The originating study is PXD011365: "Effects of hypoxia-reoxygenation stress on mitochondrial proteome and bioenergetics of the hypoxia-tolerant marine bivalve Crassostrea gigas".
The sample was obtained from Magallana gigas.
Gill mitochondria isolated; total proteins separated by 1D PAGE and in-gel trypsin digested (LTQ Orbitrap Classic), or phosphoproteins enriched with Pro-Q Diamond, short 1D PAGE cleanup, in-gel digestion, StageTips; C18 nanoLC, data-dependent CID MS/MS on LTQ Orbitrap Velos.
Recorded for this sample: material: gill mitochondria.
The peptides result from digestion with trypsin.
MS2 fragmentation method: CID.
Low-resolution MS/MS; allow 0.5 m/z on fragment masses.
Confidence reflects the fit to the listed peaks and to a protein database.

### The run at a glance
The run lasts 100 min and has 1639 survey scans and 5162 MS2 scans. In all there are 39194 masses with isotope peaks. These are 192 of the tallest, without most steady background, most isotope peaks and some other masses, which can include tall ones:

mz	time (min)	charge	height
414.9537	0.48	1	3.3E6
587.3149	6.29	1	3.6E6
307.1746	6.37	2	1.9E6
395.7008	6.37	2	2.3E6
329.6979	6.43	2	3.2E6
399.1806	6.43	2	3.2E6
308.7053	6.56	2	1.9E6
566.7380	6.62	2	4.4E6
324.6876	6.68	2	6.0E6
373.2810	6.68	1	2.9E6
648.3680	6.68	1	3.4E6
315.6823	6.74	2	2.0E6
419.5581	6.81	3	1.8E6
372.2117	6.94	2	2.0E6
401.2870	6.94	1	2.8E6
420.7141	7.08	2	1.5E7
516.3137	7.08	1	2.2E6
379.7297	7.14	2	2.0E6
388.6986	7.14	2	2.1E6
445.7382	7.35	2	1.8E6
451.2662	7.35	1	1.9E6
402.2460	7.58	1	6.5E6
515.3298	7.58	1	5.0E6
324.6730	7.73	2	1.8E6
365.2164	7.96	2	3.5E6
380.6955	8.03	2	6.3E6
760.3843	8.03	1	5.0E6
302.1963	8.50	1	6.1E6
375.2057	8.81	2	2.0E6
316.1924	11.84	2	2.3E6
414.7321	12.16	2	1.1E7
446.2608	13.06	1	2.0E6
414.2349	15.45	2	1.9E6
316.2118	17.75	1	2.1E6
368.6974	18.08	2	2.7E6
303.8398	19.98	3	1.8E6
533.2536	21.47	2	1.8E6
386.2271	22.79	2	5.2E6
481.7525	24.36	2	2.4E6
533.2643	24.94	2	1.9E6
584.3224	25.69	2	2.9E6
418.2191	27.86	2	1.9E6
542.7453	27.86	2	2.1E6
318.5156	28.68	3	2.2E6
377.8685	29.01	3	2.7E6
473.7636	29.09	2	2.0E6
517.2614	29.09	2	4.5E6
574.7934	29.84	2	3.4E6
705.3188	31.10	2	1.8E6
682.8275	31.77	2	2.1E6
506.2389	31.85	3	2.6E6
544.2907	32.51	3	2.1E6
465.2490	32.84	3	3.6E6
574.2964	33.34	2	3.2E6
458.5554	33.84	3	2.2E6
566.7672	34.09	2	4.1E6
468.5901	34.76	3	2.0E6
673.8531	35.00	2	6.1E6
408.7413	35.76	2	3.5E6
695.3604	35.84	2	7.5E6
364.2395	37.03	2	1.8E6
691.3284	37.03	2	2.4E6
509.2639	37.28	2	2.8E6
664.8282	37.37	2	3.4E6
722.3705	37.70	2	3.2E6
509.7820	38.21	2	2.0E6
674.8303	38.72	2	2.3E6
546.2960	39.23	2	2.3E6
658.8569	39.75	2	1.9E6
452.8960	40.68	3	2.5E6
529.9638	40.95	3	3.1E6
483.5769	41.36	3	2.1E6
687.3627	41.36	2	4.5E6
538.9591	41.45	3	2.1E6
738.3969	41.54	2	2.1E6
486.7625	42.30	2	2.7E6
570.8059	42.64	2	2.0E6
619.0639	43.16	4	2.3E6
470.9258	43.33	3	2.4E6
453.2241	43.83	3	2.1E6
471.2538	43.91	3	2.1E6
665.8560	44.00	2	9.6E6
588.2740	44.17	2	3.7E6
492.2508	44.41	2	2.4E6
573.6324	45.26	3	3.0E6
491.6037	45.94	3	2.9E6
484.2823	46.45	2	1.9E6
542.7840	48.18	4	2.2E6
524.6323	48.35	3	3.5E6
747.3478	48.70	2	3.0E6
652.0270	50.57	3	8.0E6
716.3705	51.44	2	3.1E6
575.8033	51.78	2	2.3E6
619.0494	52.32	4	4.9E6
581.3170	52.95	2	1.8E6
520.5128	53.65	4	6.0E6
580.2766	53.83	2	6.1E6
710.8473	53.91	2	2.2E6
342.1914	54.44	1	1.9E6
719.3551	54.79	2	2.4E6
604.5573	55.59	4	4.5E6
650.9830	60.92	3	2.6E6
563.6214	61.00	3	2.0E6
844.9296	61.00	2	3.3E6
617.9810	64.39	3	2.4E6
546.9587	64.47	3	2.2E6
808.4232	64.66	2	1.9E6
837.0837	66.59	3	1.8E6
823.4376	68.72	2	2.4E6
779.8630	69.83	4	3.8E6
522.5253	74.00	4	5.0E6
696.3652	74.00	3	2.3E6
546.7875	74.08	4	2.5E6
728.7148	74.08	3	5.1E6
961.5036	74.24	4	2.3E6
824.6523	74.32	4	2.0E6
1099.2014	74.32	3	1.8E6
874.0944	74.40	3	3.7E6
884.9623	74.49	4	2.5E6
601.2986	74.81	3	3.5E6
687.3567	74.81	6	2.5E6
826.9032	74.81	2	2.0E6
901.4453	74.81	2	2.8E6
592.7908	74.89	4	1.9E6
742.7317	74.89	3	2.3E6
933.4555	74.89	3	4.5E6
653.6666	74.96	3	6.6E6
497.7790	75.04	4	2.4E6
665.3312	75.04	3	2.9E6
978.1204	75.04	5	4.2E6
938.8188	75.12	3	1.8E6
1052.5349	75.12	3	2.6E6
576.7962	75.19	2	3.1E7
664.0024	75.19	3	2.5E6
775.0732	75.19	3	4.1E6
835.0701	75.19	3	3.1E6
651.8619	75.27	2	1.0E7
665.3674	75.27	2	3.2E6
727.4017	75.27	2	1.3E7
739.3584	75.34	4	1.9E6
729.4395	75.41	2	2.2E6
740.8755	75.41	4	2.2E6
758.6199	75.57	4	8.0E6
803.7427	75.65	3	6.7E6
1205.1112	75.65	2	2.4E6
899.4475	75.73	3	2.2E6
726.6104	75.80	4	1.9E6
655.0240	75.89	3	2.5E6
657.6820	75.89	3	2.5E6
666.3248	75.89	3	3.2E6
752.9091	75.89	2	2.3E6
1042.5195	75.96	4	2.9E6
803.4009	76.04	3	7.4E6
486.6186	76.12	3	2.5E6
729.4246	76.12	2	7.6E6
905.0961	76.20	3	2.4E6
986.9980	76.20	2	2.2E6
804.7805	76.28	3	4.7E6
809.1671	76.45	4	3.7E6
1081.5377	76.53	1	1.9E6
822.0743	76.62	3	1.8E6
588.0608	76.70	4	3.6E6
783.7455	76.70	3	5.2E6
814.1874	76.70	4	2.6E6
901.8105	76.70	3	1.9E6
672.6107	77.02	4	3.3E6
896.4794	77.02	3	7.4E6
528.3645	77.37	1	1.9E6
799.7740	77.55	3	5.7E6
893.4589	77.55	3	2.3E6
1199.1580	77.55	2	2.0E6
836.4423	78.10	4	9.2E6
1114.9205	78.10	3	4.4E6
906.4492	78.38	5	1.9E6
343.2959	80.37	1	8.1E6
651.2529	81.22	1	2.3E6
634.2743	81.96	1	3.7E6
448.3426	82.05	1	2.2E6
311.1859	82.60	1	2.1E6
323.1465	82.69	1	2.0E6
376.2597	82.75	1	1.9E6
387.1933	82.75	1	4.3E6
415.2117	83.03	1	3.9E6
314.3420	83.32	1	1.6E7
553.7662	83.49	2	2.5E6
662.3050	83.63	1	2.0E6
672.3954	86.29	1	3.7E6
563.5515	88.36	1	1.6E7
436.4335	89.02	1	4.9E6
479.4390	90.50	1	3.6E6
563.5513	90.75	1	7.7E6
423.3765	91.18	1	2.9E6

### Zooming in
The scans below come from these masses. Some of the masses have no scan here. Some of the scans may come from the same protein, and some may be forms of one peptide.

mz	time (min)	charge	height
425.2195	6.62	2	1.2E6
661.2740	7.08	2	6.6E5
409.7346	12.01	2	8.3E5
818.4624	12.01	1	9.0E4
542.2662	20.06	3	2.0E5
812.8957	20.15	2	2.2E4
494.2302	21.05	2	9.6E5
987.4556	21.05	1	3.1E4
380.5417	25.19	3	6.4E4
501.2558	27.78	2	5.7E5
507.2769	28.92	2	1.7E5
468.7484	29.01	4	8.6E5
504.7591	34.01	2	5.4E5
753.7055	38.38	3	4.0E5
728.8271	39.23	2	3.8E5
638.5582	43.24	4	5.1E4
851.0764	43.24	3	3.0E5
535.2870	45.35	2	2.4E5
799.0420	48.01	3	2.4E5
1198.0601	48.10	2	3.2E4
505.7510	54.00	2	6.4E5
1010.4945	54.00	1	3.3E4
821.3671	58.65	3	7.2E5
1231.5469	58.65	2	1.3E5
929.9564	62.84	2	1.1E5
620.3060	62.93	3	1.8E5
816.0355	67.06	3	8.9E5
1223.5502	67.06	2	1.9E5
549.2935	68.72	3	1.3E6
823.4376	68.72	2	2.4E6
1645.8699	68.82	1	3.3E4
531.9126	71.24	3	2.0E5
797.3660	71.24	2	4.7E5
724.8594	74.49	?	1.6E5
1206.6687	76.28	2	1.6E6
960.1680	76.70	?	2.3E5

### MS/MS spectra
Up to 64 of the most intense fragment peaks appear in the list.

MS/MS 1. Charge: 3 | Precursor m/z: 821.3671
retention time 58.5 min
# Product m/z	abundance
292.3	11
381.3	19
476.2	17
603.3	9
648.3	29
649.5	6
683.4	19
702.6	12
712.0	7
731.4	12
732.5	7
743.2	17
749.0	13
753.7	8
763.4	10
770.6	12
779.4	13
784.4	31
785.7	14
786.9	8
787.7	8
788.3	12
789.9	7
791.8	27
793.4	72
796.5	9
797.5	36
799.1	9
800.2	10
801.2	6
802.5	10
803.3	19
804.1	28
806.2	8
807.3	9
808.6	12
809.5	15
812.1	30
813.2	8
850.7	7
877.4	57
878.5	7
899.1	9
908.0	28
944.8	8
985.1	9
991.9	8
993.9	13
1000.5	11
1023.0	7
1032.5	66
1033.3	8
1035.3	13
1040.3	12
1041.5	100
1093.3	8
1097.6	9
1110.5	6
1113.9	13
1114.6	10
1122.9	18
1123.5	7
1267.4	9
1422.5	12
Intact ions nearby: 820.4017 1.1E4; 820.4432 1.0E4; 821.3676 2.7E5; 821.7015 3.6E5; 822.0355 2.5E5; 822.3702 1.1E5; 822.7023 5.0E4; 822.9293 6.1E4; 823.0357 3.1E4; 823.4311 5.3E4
Best candidate: GVATM(+15.99)PEIGYDNTGYGGDPAVYQA, 0.90
From: Fibropellin-1 (A0A8W8JHD7, Magallana gigas)
Peak labels: y3 = 381.3, b5 = 476.2, y6 = 648.3, y6+i = 649.5, b13²⁺ = 683.4, b14²⁺ = 712.0, y7 = 763.4, b15-H2O²⁺ = 784.4, b15²⁺ = 793.4, b8-H2O = 797.5, y8-NH3 = 803.3, b17²⁺ = 850.7, y9 = 877.4, y9+i = 878.5, b18-H2O²⁺ = 899.1, b18²⁺ = 908.0, b20²⁺ = 991.9, b21-H2O²⁺ = 1032.5, b10 = 1035.3, y10 = 1040.3, b21²⁺ = 1041.5, y11 = 1097.6, b22²⁺ = 1122.9, b14 = 1422.5

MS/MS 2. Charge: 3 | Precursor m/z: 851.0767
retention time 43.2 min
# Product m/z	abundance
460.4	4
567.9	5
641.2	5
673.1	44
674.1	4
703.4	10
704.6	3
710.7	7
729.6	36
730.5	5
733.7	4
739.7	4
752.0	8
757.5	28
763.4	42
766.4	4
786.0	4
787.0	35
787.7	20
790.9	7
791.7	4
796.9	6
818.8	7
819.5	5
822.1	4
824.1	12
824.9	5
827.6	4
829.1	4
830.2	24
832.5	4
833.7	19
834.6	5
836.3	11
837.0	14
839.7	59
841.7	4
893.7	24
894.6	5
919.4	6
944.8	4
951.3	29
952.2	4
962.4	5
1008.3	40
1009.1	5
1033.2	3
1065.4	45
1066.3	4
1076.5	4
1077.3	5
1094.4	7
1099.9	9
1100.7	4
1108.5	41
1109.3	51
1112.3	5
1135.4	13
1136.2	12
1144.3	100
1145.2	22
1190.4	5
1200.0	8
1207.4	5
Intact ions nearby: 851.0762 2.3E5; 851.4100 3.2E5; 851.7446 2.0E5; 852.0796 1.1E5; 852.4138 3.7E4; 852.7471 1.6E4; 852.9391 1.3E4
Best candidate: YTASNNDNVDLPLSQSEPVM(+15.99)GKR, 0.99
From: Fibropellin-1 (A0A8W8JHD7, Magallana gigas)
Peak labels: y12²⁺ = 673.1, y6 = 703.4, y13²⁺ = 729.6, y21³⁺ = 763.4, b7 = 766.4, y14²⁺ = 787.0, y7 = 832.5, y15²⁺ = 836.3, y16²⁺ = 893.7, y8 = 919.4, y17²⁺ = 951.3, y18²⁺ = 1008.3, y19²⁺ = 1065.4, b10-H2O = 1076.5, b10 = 1094.4, y20-H2O²⁺ or y20-NH3²⁺ = 1099.9, y20²⁺ = 1108.5, y21-H2O²⁺ or y21-NH3²⁺ = 1135.4, y21²⁺ = 1144.3, b11 = 1207.4

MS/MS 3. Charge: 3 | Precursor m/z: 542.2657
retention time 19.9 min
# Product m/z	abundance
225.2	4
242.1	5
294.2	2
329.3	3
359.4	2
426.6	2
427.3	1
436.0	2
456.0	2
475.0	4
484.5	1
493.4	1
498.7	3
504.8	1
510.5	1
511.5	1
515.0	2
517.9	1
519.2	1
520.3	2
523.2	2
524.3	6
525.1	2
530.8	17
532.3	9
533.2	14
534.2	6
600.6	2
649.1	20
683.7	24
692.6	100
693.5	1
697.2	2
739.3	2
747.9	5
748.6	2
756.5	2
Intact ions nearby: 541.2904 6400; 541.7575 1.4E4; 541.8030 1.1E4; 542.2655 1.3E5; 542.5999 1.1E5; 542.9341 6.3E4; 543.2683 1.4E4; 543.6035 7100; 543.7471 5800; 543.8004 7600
Best candidate: IQSPNHPSNYQPSR, 0.90
From: a variant or close relative of Fibropellin-1 (A0A8W8JHD7, Magallana gigas)
Peak labels: b2-NH3 = 225.2, b2 = 242.1, b3 = 329.3, y3 = 359.4, y8²⁺ = 475.0, y11²⁺ = 649.1, y12-H2O²⁺ = 683.7, y12²⁺ = 692.6

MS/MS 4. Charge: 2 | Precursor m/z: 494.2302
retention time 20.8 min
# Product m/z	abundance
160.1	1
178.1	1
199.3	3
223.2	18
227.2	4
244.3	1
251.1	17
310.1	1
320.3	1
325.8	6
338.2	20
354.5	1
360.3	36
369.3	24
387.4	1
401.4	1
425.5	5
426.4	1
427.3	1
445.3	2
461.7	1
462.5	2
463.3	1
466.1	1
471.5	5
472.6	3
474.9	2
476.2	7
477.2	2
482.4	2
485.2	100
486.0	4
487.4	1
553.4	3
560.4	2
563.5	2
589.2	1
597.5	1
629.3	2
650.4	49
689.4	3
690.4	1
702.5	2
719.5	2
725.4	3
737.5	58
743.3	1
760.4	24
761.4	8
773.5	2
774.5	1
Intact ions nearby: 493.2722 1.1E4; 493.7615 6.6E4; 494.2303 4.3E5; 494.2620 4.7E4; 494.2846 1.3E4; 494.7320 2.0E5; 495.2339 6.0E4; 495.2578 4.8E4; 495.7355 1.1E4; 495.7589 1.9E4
Best candidate: SYSPGASYR, 0.95
From: Fibropellin-1 (A0A8W8JHD7, Magallana gigas)
Peak labels: a2 = 223.2, b2 = 251.1, y6²⁺ = 325.8, b3 or y2 = 338.2, y7-H2O²⁺ = 360.3, y7²⁺ = 369.3, y3 = 425.5, y3+i = 426.4, precursor-H2O²⁺ = 485.2, y5 = 553.4, y6 = 650.4, y7 = 737.5

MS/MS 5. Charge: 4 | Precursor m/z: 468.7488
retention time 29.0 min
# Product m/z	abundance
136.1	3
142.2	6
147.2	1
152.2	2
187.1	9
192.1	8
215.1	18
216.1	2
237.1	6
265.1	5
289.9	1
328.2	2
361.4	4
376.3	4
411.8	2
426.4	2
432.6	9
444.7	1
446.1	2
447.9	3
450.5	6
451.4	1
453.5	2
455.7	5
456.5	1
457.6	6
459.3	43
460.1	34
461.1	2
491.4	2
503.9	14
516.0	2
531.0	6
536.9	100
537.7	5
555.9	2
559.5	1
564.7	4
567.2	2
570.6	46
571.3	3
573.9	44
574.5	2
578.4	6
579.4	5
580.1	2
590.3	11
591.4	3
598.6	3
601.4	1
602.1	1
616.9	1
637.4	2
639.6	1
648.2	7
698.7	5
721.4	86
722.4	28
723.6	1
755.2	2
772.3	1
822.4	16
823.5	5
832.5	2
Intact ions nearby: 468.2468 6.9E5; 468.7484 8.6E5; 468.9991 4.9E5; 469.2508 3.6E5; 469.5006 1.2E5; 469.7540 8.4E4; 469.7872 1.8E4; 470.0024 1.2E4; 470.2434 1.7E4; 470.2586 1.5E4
Best candidate: YTVITHNRPIVSDNSR, 0.99
From: a variant or close relative of Fibropellin-1 (A0A8W8JHD7, Magallana gigas)
Peak labels: a2 = 237.1, b2 = 265.1, y3 = 376.3, y11³⁺ or b11³⁺ = 432.6, b4-H2O = 459.3, y4 = 491.4, y13³⁺ = 503.9, y14³⁺ = 536.9, y15³⁺ or y10-H2O²⁺ = 570.6, b10²⁺ = 598.6, y13²⁺ = 755.2

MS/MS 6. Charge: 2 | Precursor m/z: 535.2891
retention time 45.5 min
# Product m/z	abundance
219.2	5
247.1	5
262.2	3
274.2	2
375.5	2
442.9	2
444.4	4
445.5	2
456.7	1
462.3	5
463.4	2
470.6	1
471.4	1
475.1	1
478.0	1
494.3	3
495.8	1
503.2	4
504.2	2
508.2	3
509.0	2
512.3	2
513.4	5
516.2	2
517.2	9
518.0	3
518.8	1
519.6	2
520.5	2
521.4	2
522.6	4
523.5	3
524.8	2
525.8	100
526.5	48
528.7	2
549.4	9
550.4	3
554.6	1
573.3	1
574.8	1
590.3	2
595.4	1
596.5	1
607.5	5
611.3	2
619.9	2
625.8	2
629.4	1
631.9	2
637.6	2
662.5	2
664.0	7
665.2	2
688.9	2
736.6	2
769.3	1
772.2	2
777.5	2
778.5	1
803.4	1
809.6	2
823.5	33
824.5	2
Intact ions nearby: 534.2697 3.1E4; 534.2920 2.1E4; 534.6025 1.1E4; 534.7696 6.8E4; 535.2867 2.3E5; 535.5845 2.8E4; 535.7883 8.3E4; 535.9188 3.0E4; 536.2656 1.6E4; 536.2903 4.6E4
Best candidate: FVSEYGLVR, 0.98
From: DFDF domain-containing protein (A0A8W8J5Z8, Magallana gigas)
Peak labels: a2 = 219.2, b2 = 247.1, y4 = 444.4, y4+i = 445.5, precursor-H2O²⁺ = 525.8, y5-NH3 = 590.3, y5 = 607.5, y6 = 736.6, y7 = 823.5, y7+i = 824.5

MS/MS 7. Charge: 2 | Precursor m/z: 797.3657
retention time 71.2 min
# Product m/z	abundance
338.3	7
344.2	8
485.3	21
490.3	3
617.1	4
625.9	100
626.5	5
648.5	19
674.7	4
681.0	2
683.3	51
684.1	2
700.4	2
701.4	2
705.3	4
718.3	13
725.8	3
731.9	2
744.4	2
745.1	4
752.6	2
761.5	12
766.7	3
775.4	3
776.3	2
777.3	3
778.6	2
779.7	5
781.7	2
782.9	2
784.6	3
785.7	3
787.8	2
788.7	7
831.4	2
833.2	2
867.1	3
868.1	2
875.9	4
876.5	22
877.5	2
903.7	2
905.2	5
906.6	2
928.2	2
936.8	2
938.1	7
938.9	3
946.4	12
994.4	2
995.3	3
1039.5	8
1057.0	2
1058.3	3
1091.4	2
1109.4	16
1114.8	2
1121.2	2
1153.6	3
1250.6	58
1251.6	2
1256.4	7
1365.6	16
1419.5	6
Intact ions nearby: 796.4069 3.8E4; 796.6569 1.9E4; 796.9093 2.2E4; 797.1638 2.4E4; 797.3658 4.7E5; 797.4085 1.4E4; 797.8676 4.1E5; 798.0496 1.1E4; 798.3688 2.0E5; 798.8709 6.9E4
Best candidate: DLDPNYDLYFYR, 0.99
From: Fibropellin-1 (A0A8W8JHD7, Magallana gigas)
Peak labels: y2 = 338.3, b3 = 344.2, y3 = 485.3, y9²⁺ = 625.9, y4 = 648.5, y10²⁺ = 683.3, b6-H2O = 700.4, b6 = 718.3, y5 = 761.5, b7 = 833.2, y6 = 876.5, y6+i = 877.5, b8 = 946.4, y7 = 1039.5, b9 = 1109.4, y8 = 1153.6, y9 = 1250.6, y9+i = 1251.6, b10 = 1256.4, y10 = 1365.6, b11 = 1419.5

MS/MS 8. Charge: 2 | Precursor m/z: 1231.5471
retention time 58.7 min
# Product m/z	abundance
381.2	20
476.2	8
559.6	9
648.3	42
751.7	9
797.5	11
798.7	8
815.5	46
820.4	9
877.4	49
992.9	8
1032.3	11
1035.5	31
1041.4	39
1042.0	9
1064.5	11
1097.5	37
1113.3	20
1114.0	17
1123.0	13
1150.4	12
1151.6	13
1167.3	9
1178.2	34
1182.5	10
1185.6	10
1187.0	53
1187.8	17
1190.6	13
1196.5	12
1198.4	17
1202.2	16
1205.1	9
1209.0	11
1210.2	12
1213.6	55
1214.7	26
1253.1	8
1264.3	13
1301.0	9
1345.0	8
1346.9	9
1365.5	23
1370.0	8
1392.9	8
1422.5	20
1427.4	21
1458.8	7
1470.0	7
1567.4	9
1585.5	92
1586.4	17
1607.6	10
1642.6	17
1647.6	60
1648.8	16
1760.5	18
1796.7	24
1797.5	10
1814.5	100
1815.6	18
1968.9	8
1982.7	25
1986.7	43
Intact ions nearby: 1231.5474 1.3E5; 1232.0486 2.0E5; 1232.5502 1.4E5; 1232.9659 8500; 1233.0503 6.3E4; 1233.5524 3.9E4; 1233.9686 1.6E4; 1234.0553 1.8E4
Same neutral mass as scan 1, in a different charge state and at about the same time. Shared peaks include scan 1's b5, b10, b14, y3, y6, y9 and y11.
Best candidate: GVATM(+15.99)PEIGYDNTGYGGDPAVYQA, 0.99
From: Fibropellin-1 (A0A8W8JHD7, Magallana gigas)
Peak labels: y3 = 381.2, b5 = 476.2, y6 = 648.3, b8 = 815.5, y8 = 820.4, y9 = 877.4, b10 = 1035.5, y11 = 1097.5, b11 = 1150.4, y12 = 1198.4, b12 = 1264.3, b13 = 1365.5, b14 = 1422.5, y14 = 1427.4, b15 = 1585.5, b15+i = 1586.4, b16 = 1642.6, y16 = 1647.6, y16+i = 1648.8, y17 = 1760.5, b18-H2O = 1796.7, b18-H2O+i = 1797.5, b18 = 1814.5, b18+i = 1815.6, b20 = 1982.7, y19 = 1986.7

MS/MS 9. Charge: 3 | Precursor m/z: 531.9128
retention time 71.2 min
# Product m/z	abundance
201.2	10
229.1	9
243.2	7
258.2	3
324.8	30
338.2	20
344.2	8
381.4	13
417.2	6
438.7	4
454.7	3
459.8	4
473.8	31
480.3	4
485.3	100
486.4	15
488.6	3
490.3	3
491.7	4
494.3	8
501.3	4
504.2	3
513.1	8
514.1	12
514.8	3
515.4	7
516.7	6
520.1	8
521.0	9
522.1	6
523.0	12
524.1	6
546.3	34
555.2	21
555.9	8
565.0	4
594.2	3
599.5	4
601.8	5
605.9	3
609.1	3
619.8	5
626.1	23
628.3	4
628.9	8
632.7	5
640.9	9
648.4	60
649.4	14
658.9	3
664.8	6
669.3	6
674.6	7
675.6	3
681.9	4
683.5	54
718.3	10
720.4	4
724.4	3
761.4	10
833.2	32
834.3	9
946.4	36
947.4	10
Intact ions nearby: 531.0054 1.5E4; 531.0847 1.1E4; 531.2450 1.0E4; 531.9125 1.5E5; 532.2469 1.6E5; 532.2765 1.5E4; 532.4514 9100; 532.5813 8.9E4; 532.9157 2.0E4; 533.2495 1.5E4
Same neutral mass as scan 7, in a different charge state and at about the same time. Shared peaks include that scan's b7, b8, y2, y3, y4, y5, y9²⁺ and y10²⁺.
Best candidate: DLDPNYDLYFYR, 0.99
From: Fibropellin-1 (A0A8W8JHD7, Magallana gigas)
Peak labels: b2 = 229.1, y4²⁺ = 324.8, y2 = 338.2, b3 = 344.2, y5²⁺ = 381.4, b7²⁺ = 417.2, y6²⁺ = 438.7, b8²⁺ = 473.8, y3 = 485.3, y3+i = 486.4, y7²⁺ = 520.1, b9-H2O²⁺ = 546.3, b5 = 555.2, y9²⁺ = 626.1, y4 = 648.4, y4+i = 649.4, y10²⁺ = 683.5, b6 = 718.3, y5 = 761.4, b7 = 833.2, b7+i = 834.3, b8 = 946.4, b8+i = 947.4

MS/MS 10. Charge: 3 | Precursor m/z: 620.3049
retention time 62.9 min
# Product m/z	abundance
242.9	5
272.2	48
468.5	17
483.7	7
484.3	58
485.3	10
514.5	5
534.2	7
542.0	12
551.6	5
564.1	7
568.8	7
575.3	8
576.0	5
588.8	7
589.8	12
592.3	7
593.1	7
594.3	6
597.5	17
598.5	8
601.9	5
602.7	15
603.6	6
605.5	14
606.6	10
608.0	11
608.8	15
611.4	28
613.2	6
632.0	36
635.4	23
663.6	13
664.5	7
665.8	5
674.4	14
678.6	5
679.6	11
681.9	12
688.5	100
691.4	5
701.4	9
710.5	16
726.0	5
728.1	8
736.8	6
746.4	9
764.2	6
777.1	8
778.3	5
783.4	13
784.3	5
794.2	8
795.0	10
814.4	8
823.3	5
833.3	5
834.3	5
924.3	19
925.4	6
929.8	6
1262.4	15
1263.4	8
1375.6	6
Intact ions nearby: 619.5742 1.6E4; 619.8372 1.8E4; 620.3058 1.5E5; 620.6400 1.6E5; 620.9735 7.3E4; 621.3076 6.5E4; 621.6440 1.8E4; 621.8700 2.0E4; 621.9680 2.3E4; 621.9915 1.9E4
Best candidate: GLSFENEM(+15.99)PQLIPDPR, 0.99
From: Fibropellin-1 (A0A8W8JHD7, Magallana gigas)
Peak labels: y4²⁺ = 242.9, y2 = 272.2, y8²⁺ = 468.5, y4 = 484.3, y4+i = 485.3, b5 = 534.2, y9²⁺ = 542.0, b10²⁺ = 575.3, y5 = 597.5, y5+i = 598.5, b11²⁺ = 632.0, y11²⁺ = 663.6, b12-H2O²⁺ = 679.6, b12²⁺ = 688.5, y6 = 710.5, y12²⁺ or b13-H2O²⁺ = 728.1, b8 = 924.3, b8+i = 925.4, b11 = 1262.4, b11+i = 1263.4, b12 = 1375.6

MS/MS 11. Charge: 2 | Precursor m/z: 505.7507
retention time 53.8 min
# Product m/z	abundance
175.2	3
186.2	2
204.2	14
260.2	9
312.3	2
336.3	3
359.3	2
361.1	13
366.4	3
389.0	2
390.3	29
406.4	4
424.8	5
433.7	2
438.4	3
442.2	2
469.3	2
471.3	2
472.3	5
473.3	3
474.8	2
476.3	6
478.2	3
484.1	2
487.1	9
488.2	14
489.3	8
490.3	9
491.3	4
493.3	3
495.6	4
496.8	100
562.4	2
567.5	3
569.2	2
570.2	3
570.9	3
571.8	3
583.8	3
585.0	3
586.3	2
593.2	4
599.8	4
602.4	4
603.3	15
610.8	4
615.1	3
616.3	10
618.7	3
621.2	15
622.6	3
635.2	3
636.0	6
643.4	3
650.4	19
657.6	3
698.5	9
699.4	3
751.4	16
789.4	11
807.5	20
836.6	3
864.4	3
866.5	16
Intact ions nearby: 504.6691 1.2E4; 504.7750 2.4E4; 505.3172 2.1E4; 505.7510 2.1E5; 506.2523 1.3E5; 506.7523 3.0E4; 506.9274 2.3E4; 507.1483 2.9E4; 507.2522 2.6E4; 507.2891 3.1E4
Best candidate: SGDTFLWGK, 0.99
From: Fibropellin-1 (A0A8W8JHD7, Magallana gigas)
Peak labels: y2-H2O = 186.2, y2 = 204.2, b3 = 260.2, b4 = 361.1, y3 = 390.3, b5-H2O = 490.3, b5-H2O+i = 491.3, precursor-H2O²⁺ = 496.8, b6-H2O = 603.3, b6 = 621.2, y5 = 650.4, y6 = 751.4, b7-H2O = 789.4, b7 = 807.5, b8 = 864.4, y7 = 866.5

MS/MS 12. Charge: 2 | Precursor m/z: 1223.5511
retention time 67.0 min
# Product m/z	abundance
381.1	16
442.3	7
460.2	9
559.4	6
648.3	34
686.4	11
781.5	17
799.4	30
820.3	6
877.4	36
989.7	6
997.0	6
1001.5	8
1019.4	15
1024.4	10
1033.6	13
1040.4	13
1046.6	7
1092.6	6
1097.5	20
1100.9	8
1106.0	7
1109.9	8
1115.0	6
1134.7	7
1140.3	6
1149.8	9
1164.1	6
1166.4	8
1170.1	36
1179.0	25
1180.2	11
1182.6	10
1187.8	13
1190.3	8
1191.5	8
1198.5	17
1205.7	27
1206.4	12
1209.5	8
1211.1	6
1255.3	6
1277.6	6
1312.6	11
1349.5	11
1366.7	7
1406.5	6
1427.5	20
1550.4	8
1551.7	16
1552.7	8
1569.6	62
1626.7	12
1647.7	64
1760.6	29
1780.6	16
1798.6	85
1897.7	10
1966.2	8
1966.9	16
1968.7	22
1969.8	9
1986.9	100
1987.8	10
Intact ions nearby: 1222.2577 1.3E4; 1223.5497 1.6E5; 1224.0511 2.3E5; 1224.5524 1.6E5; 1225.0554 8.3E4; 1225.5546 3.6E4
Relative to scan 1, this peptide measures about 15.99 Da lighter. Shared peaks include that scan's y3, y6, y9, y10 and y11. Moved by the same mass: that scan's b5 to 460.2, b10 to 1019.4, b14 to 1406.5.
Best candidate: GVATMPEIGYDNTGYGGDPAVYQA, 0.99
From: Fibropellin-1 (A0A8W8JHD7, Magallana gigas)
Peak labels: y3 = 381.1, b5-H2O = 442.3, b5 = 460.2, y6 = 648.3, b7 = 686.4, b8-H2O = 781.5, b8 = 799.4, y8 = 820.3, y9 = 877.4, b10-H2O = 1001.5, b10 = 1019.4, y10 = 1040.4, y11 = 1097.5, b11 = 1134.7, y12 = 1198.5, y13 = 1312.6, b13 = 1349.5, b14 = 1406.5, y14 = 1427.5, b15-H2O = 1551.7, b15 = 1569.6, b16 = 1626.7, y16 = 1647.7, y17 = 1760.6, b18-H2O = 1780.6, b18 = 1798.6, b20 = 1966.9, y19-H2O = 1968.7, y19-H2O+i = 1969.8, y19 = 1986.9, y19+i = 1987.8

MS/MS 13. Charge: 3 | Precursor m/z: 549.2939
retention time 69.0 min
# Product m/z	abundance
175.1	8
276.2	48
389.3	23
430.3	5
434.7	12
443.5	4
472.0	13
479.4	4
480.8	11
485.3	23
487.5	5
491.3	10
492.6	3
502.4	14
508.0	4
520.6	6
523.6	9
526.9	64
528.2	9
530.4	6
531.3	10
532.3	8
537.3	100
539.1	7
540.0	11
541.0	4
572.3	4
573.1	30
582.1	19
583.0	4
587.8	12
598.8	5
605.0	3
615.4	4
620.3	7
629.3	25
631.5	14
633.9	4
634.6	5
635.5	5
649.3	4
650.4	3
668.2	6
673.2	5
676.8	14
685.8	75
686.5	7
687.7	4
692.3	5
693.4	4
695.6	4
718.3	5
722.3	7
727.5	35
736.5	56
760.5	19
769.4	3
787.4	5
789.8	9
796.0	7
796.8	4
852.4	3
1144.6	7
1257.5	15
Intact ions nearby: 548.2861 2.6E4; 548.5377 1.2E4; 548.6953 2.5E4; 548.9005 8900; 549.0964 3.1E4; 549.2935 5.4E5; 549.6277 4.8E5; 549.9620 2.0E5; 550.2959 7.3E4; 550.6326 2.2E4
Best candidate: SSPAETLTVEEILTR, 0.99
From: Fibropellin-1 (A0A8W8JHD7, Magallana gigas)
Peak labels: y2 = 276.2, y3 = 389.3, y7²⁺ = 430.3, b9-H2O²⁺ = 434.7, y8-H2O²⁺ = 472.0, y8²⁺ = 480.8, y4-NH3 = 485.3, y4 = 502.4, y9²⁺ = 537.3, b11²⁺ or b6 = 573.1, y10²⁺ = 587.8, b12²⁺ = 629.3, y5 = 631.5, b13-H2O²⁺ = 676.8, b13²⁺ = 685.8, b14-H2O²⁺ or y13-H2O²⁺ = 727.5, y13²⁺ or b14²⁺ = 736.5, y6 = 760.5, b8 = 787.4, b11 = 1144.6, b12 = 1257.5

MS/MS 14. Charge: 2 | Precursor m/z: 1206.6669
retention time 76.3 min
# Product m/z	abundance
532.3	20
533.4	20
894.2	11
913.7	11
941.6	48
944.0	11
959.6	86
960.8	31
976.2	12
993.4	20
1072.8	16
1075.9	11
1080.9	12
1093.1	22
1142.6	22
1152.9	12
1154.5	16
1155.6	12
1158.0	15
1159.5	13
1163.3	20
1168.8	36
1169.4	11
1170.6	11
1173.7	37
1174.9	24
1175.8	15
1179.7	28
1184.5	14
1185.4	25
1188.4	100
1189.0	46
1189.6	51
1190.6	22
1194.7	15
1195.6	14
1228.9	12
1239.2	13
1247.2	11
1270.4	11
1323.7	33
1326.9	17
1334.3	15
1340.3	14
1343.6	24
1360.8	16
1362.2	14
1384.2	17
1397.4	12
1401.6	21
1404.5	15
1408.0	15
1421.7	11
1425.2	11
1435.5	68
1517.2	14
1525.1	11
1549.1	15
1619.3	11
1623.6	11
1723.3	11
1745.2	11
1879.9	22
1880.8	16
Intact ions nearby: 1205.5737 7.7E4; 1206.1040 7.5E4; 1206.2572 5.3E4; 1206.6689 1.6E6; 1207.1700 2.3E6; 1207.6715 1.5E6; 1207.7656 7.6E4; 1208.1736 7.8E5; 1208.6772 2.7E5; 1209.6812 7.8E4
Best candidate: (-17.03)-QTTIISPTSVDITIPTSLATLTR, 0.60
From: Fibropellin-1 (A0A8W8JHD7, Magallana gigas), if the peptide is right
Peak labels: y9-H2O = 941.6, y9 = 959.6, y9+i = 960.8, b10-H2O or y19²⁺ = 993.4, y10 = 1072.8, y11 = 1173.7, y11+i = 1174.9, b13-NH3 = 1323.7, y13 = 1401.6

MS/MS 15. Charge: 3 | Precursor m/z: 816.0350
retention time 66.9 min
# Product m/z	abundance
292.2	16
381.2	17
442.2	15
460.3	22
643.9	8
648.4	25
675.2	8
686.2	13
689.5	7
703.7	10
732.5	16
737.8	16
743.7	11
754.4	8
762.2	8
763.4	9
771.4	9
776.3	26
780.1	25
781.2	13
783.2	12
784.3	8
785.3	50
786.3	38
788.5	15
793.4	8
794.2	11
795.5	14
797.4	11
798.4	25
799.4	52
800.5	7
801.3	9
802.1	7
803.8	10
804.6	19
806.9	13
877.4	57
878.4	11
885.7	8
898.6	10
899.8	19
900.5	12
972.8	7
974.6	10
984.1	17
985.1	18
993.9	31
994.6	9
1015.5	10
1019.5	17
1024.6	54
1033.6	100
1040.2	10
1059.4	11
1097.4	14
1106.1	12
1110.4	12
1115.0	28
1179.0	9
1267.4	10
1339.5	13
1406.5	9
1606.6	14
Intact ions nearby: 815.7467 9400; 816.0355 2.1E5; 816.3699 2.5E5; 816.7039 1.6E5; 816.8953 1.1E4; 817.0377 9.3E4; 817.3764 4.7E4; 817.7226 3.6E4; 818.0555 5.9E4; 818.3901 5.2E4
Same neutral mass as scan 12, at another charge and at about the same time. The peaks in common include scan 12's b5, b8, b10, b14, y3, y6 and y9.
Best candidate: GVATMPEIGYDNTGYGGDPAVYQA, 0.90
From: Fibropellin-1 (A0A8W8JHD7, Magallana gigas)
Peak labels: y3 = 381.2, b5-H2O = 442.2, b5 = 460.3, y6 = 648.4, y7 = 763.4, a8 = 771.4, b15²⁺ = 785.3, b8 = 799.4, b8+i = 800.5, y9 = 877.4, y9+i = 878.4, b18²⁺ = 899.8, b20²⁺ = 984.1, b10 = 1019.5, b21-H2O²⁺ = 1024.6, b21²⁺ = 1033.6, b22-H2O²⁺ = 1106.1, b22²⁺ = 1115.0, b23²⁺ = 1179.0, b14 = 1406.5

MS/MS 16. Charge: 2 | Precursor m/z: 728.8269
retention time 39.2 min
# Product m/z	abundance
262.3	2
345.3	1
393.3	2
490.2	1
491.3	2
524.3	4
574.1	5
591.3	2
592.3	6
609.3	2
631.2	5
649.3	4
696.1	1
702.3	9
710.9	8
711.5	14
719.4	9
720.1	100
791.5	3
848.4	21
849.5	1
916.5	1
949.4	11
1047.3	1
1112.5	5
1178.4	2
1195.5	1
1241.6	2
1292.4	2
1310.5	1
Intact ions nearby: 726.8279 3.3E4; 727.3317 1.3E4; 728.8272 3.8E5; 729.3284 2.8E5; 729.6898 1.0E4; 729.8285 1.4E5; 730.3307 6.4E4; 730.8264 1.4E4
Best candidate: QSEYTGAPVMMDK, 0.99
From: Fibropellin-1 (A0A8W8JHD7, Magallana gigas)
Peak labels: y3 = 393.3, y4 = 524.3, b5-H2O = 591.3, b5-NH3 = 592.3, b5 = 609.3, b6-NH3 = 649.3, y6-H2O = 702.3, b7-H2O = 719.4, precursor-H2O²⁺ = 720.1, y7 = 791.5, y8 = 848.4, y8+i = 849.5, y9 = 949.4, y10 = 1112.5, y11 = 1241.6

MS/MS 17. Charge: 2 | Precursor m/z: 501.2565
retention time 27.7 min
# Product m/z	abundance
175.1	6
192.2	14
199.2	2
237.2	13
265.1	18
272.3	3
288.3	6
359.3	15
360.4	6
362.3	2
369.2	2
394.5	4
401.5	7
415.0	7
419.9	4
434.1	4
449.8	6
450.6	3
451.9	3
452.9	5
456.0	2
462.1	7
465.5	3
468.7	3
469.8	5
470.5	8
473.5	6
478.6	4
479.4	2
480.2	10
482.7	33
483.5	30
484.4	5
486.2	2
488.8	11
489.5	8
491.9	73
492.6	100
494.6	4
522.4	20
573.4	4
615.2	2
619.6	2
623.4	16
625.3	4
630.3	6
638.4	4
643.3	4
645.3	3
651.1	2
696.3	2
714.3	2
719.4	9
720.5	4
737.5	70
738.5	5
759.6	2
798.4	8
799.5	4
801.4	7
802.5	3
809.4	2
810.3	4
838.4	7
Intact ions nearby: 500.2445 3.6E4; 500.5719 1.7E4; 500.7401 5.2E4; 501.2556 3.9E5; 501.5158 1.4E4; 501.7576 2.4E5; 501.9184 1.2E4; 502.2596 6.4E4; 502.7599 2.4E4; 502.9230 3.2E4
Best candidate: YTNTYAIR, 0.99
From: Fibropellin-1 (A0A8W8JHD7, Magallana gigas)
Peak labels: y1 = 175.1, a2 = 237.2, b2 = 265.1, y2 = 288.3, y3 = 359.3, b3-NH3 = 362.3, b4 = 480.2, precursor-H2O²⁺ = 492.6, y4 = 522.4, y5 = 623.4, b5-H2O = 625.3, b5 = 643.3, b6-H2O = 696.3, b6 = 714.3, y6-H2O = 719.4, y6 = 737.5, y6+i = 738.5, b7-H2O = 809.4, y7 = 838.4

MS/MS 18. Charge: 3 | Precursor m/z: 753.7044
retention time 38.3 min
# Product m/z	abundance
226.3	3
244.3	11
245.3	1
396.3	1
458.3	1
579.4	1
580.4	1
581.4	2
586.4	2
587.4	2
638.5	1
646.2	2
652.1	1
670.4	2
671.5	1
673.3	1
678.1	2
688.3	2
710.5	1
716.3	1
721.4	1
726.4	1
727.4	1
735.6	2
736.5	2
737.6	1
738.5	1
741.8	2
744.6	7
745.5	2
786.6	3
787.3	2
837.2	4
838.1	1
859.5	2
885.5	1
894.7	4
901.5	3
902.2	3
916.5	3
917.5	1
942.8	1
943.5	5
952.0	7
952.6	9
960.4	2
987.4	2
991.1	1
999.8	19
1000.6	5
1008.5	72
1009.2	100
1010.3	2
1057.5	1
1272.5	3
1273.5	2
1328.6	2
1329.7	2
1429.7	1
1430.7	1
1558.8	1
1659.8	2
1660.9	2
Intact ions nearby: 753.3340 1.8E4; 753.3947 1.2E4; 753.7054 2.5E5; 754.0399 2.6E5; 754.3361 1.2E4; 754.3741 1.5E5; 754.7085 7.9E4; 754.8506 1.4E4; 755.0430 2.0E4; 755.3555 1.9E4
Best candidate: (+42.01)-ADKTETPSALTDAGGTDVKDPK, 0.99
From: DFDF domain-containing protein (A0A8W8J5Z8, Magallana gigas)
Peak labels: y2 or y4²⁺ = 244.3, b6-H2O = 670.4, b6-H2O+i = 671.5, b6 = 688.3, y16²⁺ = 786.6, y18²⁺ = 901.5, y9 = 916.5, y9+i = 917.5, y19²⁺ = 952.0, b20-H2O²⁺ or b20-NH3²⁺ = 999.8, b20²⁺ = 1008.5, b12 = 1272.5, b12+i = 1273.5

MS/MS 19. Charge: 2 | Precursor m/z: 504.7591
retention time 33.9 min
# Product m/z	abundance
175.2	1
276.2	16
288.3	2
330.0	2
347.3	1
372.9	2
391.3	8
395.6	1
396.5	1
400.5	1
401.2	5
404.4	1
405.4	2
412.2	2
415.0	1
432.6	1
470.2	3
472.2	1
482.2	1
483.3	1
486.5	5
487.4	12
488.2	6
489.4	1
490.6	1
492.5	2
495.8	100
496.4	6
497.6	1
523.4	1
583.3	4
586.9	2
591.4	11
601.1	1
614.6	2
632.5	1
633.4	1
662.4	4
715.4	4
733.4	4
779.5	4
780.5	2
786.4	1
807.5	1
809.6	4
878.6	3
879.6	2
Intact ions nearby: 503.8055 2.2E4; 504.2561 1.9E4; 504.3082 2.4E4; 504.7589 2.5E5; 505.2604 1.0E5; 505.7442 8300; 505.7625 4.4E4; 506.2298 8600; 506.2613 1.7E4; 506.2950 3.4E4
Best candidate: QAFASIDTR, 0.99
From: Fibropellin-1 (A0A8W8JHD7, Magallana gigas)
Peak labels: y2 = 276.2, y3 = 391.3, b4-NH3 = 401.2, b5-H2O or y4-NH3 = 487.4, precursor-H2O²⁺ = 495.8, y5 = 591.4, y6 = 662.4, b7-H2O = 715.4, b7 = 733.4, y7 = 809.6

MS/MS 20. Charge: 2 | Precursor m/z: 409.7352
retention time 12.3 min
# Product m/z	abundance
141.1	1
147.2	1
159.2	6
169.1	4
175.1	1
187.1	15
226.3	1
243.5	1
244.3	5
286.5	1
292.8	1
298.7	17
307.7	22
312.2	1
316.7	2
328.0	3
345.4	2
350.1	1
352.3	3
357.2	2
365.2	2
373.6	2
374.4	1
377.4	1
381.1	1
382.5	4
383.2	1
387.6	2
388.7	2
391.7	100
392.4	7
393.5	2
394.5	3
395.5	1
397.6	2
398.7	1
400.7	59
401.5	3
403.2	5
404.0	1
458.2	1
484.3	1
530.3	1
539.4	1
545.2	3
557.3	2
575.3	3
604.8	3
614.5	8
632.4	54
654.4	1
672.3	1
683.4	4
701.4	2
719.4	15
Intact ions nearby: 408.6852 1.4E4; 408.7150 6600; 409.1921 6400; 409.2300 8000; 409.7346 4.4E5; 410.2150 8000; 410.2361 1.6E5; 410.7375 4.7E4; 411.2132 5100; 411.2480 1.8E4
Best candidate: VSSSTLPK, 0.99
From: Fibropellin-1 (A0A8W8JHD7, Magallana gigas)
Peak labels: a2 = 159.2, b2-H2O = 169.1, b2 = 187.1, y2 = 244.3, y6-H2O²⁺ = 307.7, precursor-H2O²⁺ = 400.7, b6 = 575.3, y6-H2O = 614.5, y6 = 632.4, y7 = 719.4

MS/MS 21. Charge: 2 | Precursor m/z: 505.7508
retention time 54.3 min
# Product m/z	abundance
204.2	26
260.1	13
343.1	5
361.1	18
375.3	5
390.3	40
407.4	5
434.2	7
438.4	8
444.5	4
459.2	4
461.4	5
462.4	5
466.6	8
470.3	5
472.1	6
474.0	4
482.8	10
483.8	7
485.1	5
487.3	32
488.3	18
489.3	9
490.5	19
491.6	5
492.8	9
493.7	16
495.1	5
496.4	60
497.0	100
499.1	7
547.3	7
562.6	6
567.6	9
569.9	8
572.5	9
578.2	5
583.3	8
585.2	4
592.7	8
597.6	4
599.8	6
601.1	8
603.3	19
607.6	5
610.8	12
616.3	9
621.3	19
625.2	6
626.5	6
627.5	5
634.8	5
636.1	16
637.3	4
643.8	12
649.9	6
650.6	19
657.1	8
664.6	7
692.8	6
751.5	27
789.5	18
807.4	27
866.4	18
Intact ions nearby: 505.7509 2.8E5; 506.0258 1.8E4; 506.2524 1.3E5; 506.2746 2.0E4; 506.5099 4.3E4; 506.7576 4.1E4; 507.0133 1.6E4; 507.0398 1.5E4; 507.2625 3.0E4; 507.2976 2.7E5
Same precursor as scan 11. The peaks in common include that scan's b3, b4, b6, b7, y2, y3, y6 and y7.
Best candidate: SGDTFLWGK, 0.99
From: Fibropellin-1 (A0A8W8JHD7, Magallana gigas)
Peak labels: y2 = 204.2, b3 = 260.1, b4-H2O = 343.1, b4 = 361.1, y3 = 390.3, precursor-H2O²⁺ = 497.0, b6-H2O = 603.3, b6 = 621.3, y6 = 751.5, b7-H2O = 789.5, b7 = 807.4, y7 = 866.4

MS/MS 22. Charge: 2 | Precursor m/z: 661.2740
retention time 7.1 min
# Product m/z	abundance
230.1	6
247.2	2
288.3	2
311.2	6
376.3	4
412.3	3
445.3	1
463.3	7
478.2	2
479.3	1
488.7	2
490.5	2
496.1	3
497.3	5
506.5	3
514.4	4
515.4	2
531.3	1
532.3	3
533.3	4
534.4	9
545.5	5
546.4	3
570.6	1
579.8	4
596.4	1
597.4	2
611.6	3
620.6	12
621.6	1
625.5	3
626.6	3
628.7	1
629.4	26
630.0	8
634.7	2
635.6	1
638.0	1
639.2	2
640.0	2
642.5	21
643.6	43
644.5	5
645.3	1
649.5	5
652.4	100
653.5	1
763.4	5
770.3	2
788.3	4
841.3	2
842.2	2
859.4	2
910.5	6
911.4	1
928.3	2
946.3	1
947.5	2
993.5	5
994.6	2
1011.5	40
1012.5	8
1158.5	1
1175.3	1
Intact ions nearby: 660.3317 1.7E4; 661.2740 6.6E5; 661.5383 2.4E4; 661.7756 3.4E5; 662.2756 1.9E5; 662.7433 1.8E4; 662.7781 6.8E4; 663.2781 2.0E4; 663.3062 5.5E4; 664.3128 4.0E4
Best candidate: YM(+15.99)TM(+15.99)NDASTQK, 0.99
From: Fibropellin-1 (A0A8W8JHD7, Magallana gigas)
Peak labels: b2 = 311.2, y3 = 376.3, b3 = 412.3, y4 = 463.3, y9²⁺ = 506.5, y5 = 534.4, y10²⁺ = 579.8, y6 = 649.5, precursor-H2O²⁺ = 652.4, y7 = 763.4, b6-H2O = 770.3, b6 = 788.3, b7-NH3 = 842.2, b7 = 859.4, y8 = 910.5, y8+i = 911.4, b8 = 946.3, y9-H2O = 993.5, y9-H2O+i = 994.6, y9 = 1011.5, y9+i = 1012.5

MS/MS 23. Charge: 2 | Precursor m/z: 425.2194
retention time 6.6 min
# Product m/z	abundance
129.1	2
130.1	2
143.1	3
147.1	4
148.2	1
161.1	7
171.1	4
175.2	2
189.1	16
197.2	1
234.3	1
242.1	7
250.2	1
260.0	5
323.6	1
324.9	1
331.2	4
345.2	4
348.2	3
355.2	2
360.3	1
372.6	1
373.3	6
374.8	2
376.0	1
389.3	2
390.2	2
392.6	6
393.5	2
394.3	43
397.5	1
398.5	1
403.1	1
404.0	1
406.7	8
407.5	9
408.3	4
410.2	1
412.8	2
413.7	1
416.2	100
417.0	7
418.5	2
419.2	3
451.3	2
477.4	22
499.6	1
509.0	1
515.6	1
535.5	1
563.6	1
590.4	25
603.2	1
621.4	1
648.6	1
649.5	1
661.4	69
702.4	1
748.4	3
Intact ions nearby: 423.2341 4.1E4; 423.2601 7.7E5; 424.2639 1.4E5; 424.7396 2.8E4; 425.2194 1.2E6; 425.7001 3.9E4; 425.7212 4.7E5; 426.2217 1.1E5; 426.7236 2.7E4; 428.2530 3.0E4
Best candidate: TSAIENSK, 0.99
From: Fibropellin-1 (A0A8W8JHD7, Magallana gigas)
Peak labels: y1-NH3 = 130.1, y1 = 147.1, a2 = 161.1, b2-H2O = 171.1, b2 = 189.1, b3-H2O = 242.1, y3 = 348.2, b4 = 373.3, precursor-H2O²⁺ = 416.2, y4 = 477.4, y5 = 590.4, y6 = 661.4, y7 = 748.4

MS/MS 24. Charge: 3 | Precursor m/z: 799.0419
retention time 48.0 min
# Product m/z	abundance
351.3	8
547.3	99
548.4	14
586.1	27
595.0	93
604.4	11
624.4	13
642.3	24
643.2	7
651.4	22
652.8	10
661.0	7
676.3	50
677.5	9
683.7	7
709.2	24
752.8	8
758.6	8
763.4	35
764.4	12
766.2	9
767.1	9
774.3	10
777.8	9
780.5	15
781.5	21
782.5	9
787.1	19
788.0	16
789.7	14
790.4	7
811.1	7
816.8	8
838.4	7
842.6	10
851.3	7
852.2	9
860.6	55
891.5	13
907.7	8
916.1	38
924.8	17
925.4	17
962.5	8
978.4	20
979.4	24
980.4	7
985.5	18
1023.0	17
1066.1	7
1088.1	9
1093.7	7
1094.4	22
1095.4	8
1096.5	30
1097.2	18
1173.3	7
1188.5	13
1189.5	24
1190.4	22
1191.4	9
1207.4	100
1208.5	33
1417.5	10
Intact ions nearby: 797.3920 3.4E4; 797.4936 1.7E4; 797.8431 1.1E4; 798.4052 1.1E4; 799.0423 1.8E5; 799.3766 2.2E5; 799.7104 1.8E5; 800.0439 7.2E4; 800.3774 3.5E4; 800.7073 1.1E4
Compared with scan 2, this peptide measures about 156.10 Da lighter. Shared peaks include that scan's b7, b10 and b11. Shifted by that mass, divided by the ion's charge: that scan's y6 to 547.3 (y5 here), y7 to 676.3 (y6 here), y8 to 763.4 (y7 here), y12²⁺ to 595.0 (y11²⁺ here), y15²⁺ to 758.6 (y14²⁺ here).
Best candidate: YTASNNDNVDLPLSQSEPVM(+15.99)GK, 0.99
From: Fibropellin-1 (A0A8W8JHD7, Magallana gigas)
Peak labels: y3 = 351.3, y5 = 547.3, y5+i = 548.4, y11²⁺ = 595.0, b11²⁺ = 604.4, y12-H2O²⁺ = 642.3, y12²⁺ or b6 = 651.4, b12²⁺ = 652.8, y6 = 676.3, y6+i = 677.5, y13²⁺ or b13²⁺ = 709.2, b14²⁺ = 752.8, y14²⁺ = 758.6, y7 = 763.4, y7+i = 764.4, b7 = 766.2, b15²⁺ = 816.8, b16-H2O²⁺ = 851.3, b16²⁺ = 860.6, y8 = 891.5, b17-H2O²⁺ = 916.1, b17²⁺ = 924.8, y9 = 978.4, b9 = 979.4, b9+i = 980.4, b19²⁺ = 1023.0, y20²⁺ = 1066.1, b10 = 1094.4, b10+i = 1095.4, b20²⁺ = 1096.5, y11 = 1188.5, b11-H2O = 1189.5, b11-H2O+i = 1190.4, b11 = 1207.4, b11+i = 1208.5

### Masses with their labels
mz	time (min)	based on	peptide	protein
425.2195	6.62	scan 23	TSAIENSK	Fibropellin-1 (A0A8W8JHD7)
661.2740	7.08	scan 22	YM(+15.99)TM(+15.99)NDASTQK	Fibropellin-1 (A0A8W8JHD7)
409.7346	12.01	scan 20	VSSSTLPK	Fibropellin-1 (A0A8W8JHD7)
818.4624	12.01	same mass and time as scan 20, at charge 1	VSSSTLPK	Fibropellin-1 (A0A8W8JHD7)
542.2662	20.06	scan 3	IQSPNHPSNYQPSR	a variant or close relative of Fibropellin-1 (A0A8W8JHD7)
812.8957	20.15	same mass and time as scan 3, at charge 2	IQSPNHPSNYQPSR	a variant or close relative of Fibropellin-1 (A0A8W8JHD7)
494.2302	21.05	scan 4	SYSPGASYR	Fibropellin-1 (A0A8W8JHD7)
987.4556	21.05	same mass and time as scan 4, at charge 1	SYSPGASYR	Fibropellin-1 (A0A8W8JHD7)
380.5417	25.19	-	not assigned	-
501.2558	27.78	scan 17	YTNTYAIR	Fibropellin-1 (A0A8W8JHD7)
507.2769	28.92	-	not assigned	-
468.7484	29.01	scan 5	YTVITHNRPIVSDNSR	a variant or close relative of Fibropellin-1 (A0A8W8JHD7)
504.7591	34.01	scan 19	QAFASIDTR	Fibropellin-1 (A0A8W8JHD7)
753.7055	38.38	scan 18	(+42.01)-ADKTETPSALTDAGGTDVKDPK	DFDF domain-containing protein (A0A8W8J5Z8)
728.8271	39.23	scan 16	QSEYTGAPVMMDK	Fibropellin-1 (A0A8W8JHD7)
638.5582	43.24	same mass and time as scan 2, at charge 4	YTASNNDNVDLPLSQSEPVM(+15.99)GKR	Fibropellin-1 (A0A8W8JHD7)
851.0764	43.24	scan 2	YTASNNDNVDLPLSQSEPVM(+15.99)GKR	Fibropellin-1 (A0A8W8JHD7)
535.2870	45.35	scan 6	FVSEYGLVR	DFDF domain-containing protein (A0A8W8J5Z8)
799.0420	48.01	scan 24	YTASNNDNVDLPLSQSEPVM(+15.99)GK	Fibropellin-1 (A0A8W8JHD7)
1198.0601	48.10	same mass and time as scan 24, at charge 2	YTASNNDNVDLPLSQSEPVM(+15.99)GK	Fibropellin-1 (A0A8W8JHD7)
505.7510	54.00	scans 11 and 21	SGDTFLWGK	Fibropellin-1 (A0A8W8JHD7)
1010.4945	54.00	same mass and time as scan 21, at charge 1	SGDTFLWGK	Fibropellin-1 (A0A8W8JHD7)
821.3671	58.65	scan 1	GVATM(+15.99)PEIGYDNTGYGGDPAVYQA	Fibropellin-1 (A0A8W8JHD7)
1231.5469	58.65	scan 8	GVATM(+15.99)PEIGYDNTGYGGDPAVYQA	Fibropellin-1 (A0A8W8JHD7)
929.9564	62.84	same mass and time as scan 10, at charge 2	GLSFENEM(+15.99)PQLIPDPR	Fibropellin-1 (A0A8W8JHD7)
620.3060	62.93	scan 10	GLSFENEM(+15.99)PQLIPDPR	Fibropellin-1 (A0A8W8JHD7)
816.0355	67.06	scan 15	GVATMPEIGYDNTGYGGDPAVYQA	Fibropellin-1 (A0A8W8JHD7)
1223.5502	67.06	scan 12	GVATMPEIGYDNTGYGGDPAVYQA	Fibropellin-1 (A0A8W8JHD7)
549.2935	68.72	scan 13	SSPAETLTVEEILTR	Fibropellin-1 (A0A8W8JHD7)
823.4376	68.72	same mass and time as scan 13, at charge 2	SSPAETLTVEEILTR	Fibropellin-1 (A0A8W8JHD7)
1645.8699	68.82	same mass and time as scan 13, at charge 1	SSPAETLTVEEILTR	Fibropellin-1 (A0A8W8JHD7)
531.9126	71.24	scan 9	DLDPNYDLYFYR	Fibropellin-1 (A0A8W8JHD7)
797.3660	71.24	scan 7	DLDPNYDLYFYR	Fibropellin-1 (A0A8W8JHD7)
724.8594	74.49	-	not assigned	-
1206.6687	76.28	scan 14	(-17.03)-QTTIISPTSVDITIPTSLATLTR (uncertain)	Fibropellin-1 (A0A8W8JHD7), if the peptide is right
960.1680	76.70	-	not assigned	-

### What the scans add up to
- Scans 1, 2, 3, 4, 5, 7, 8, 9, 10, 11, 12, 13, 15, 16, 17, 19, 20, 21, 22, 23 and 24: 16 peptides of Fibropellin-1 (A0A8W8JHD7, Magallana gigas) or of its close relatives. Scan 14 may belong here too.
- Scans 6 and 18: 2 peptides of DFDF domain-containing protein (A0A8W8J5Z8, Magallana gigas). These scans cover residues 2-23 and 1502-1510 of its 1982 residues.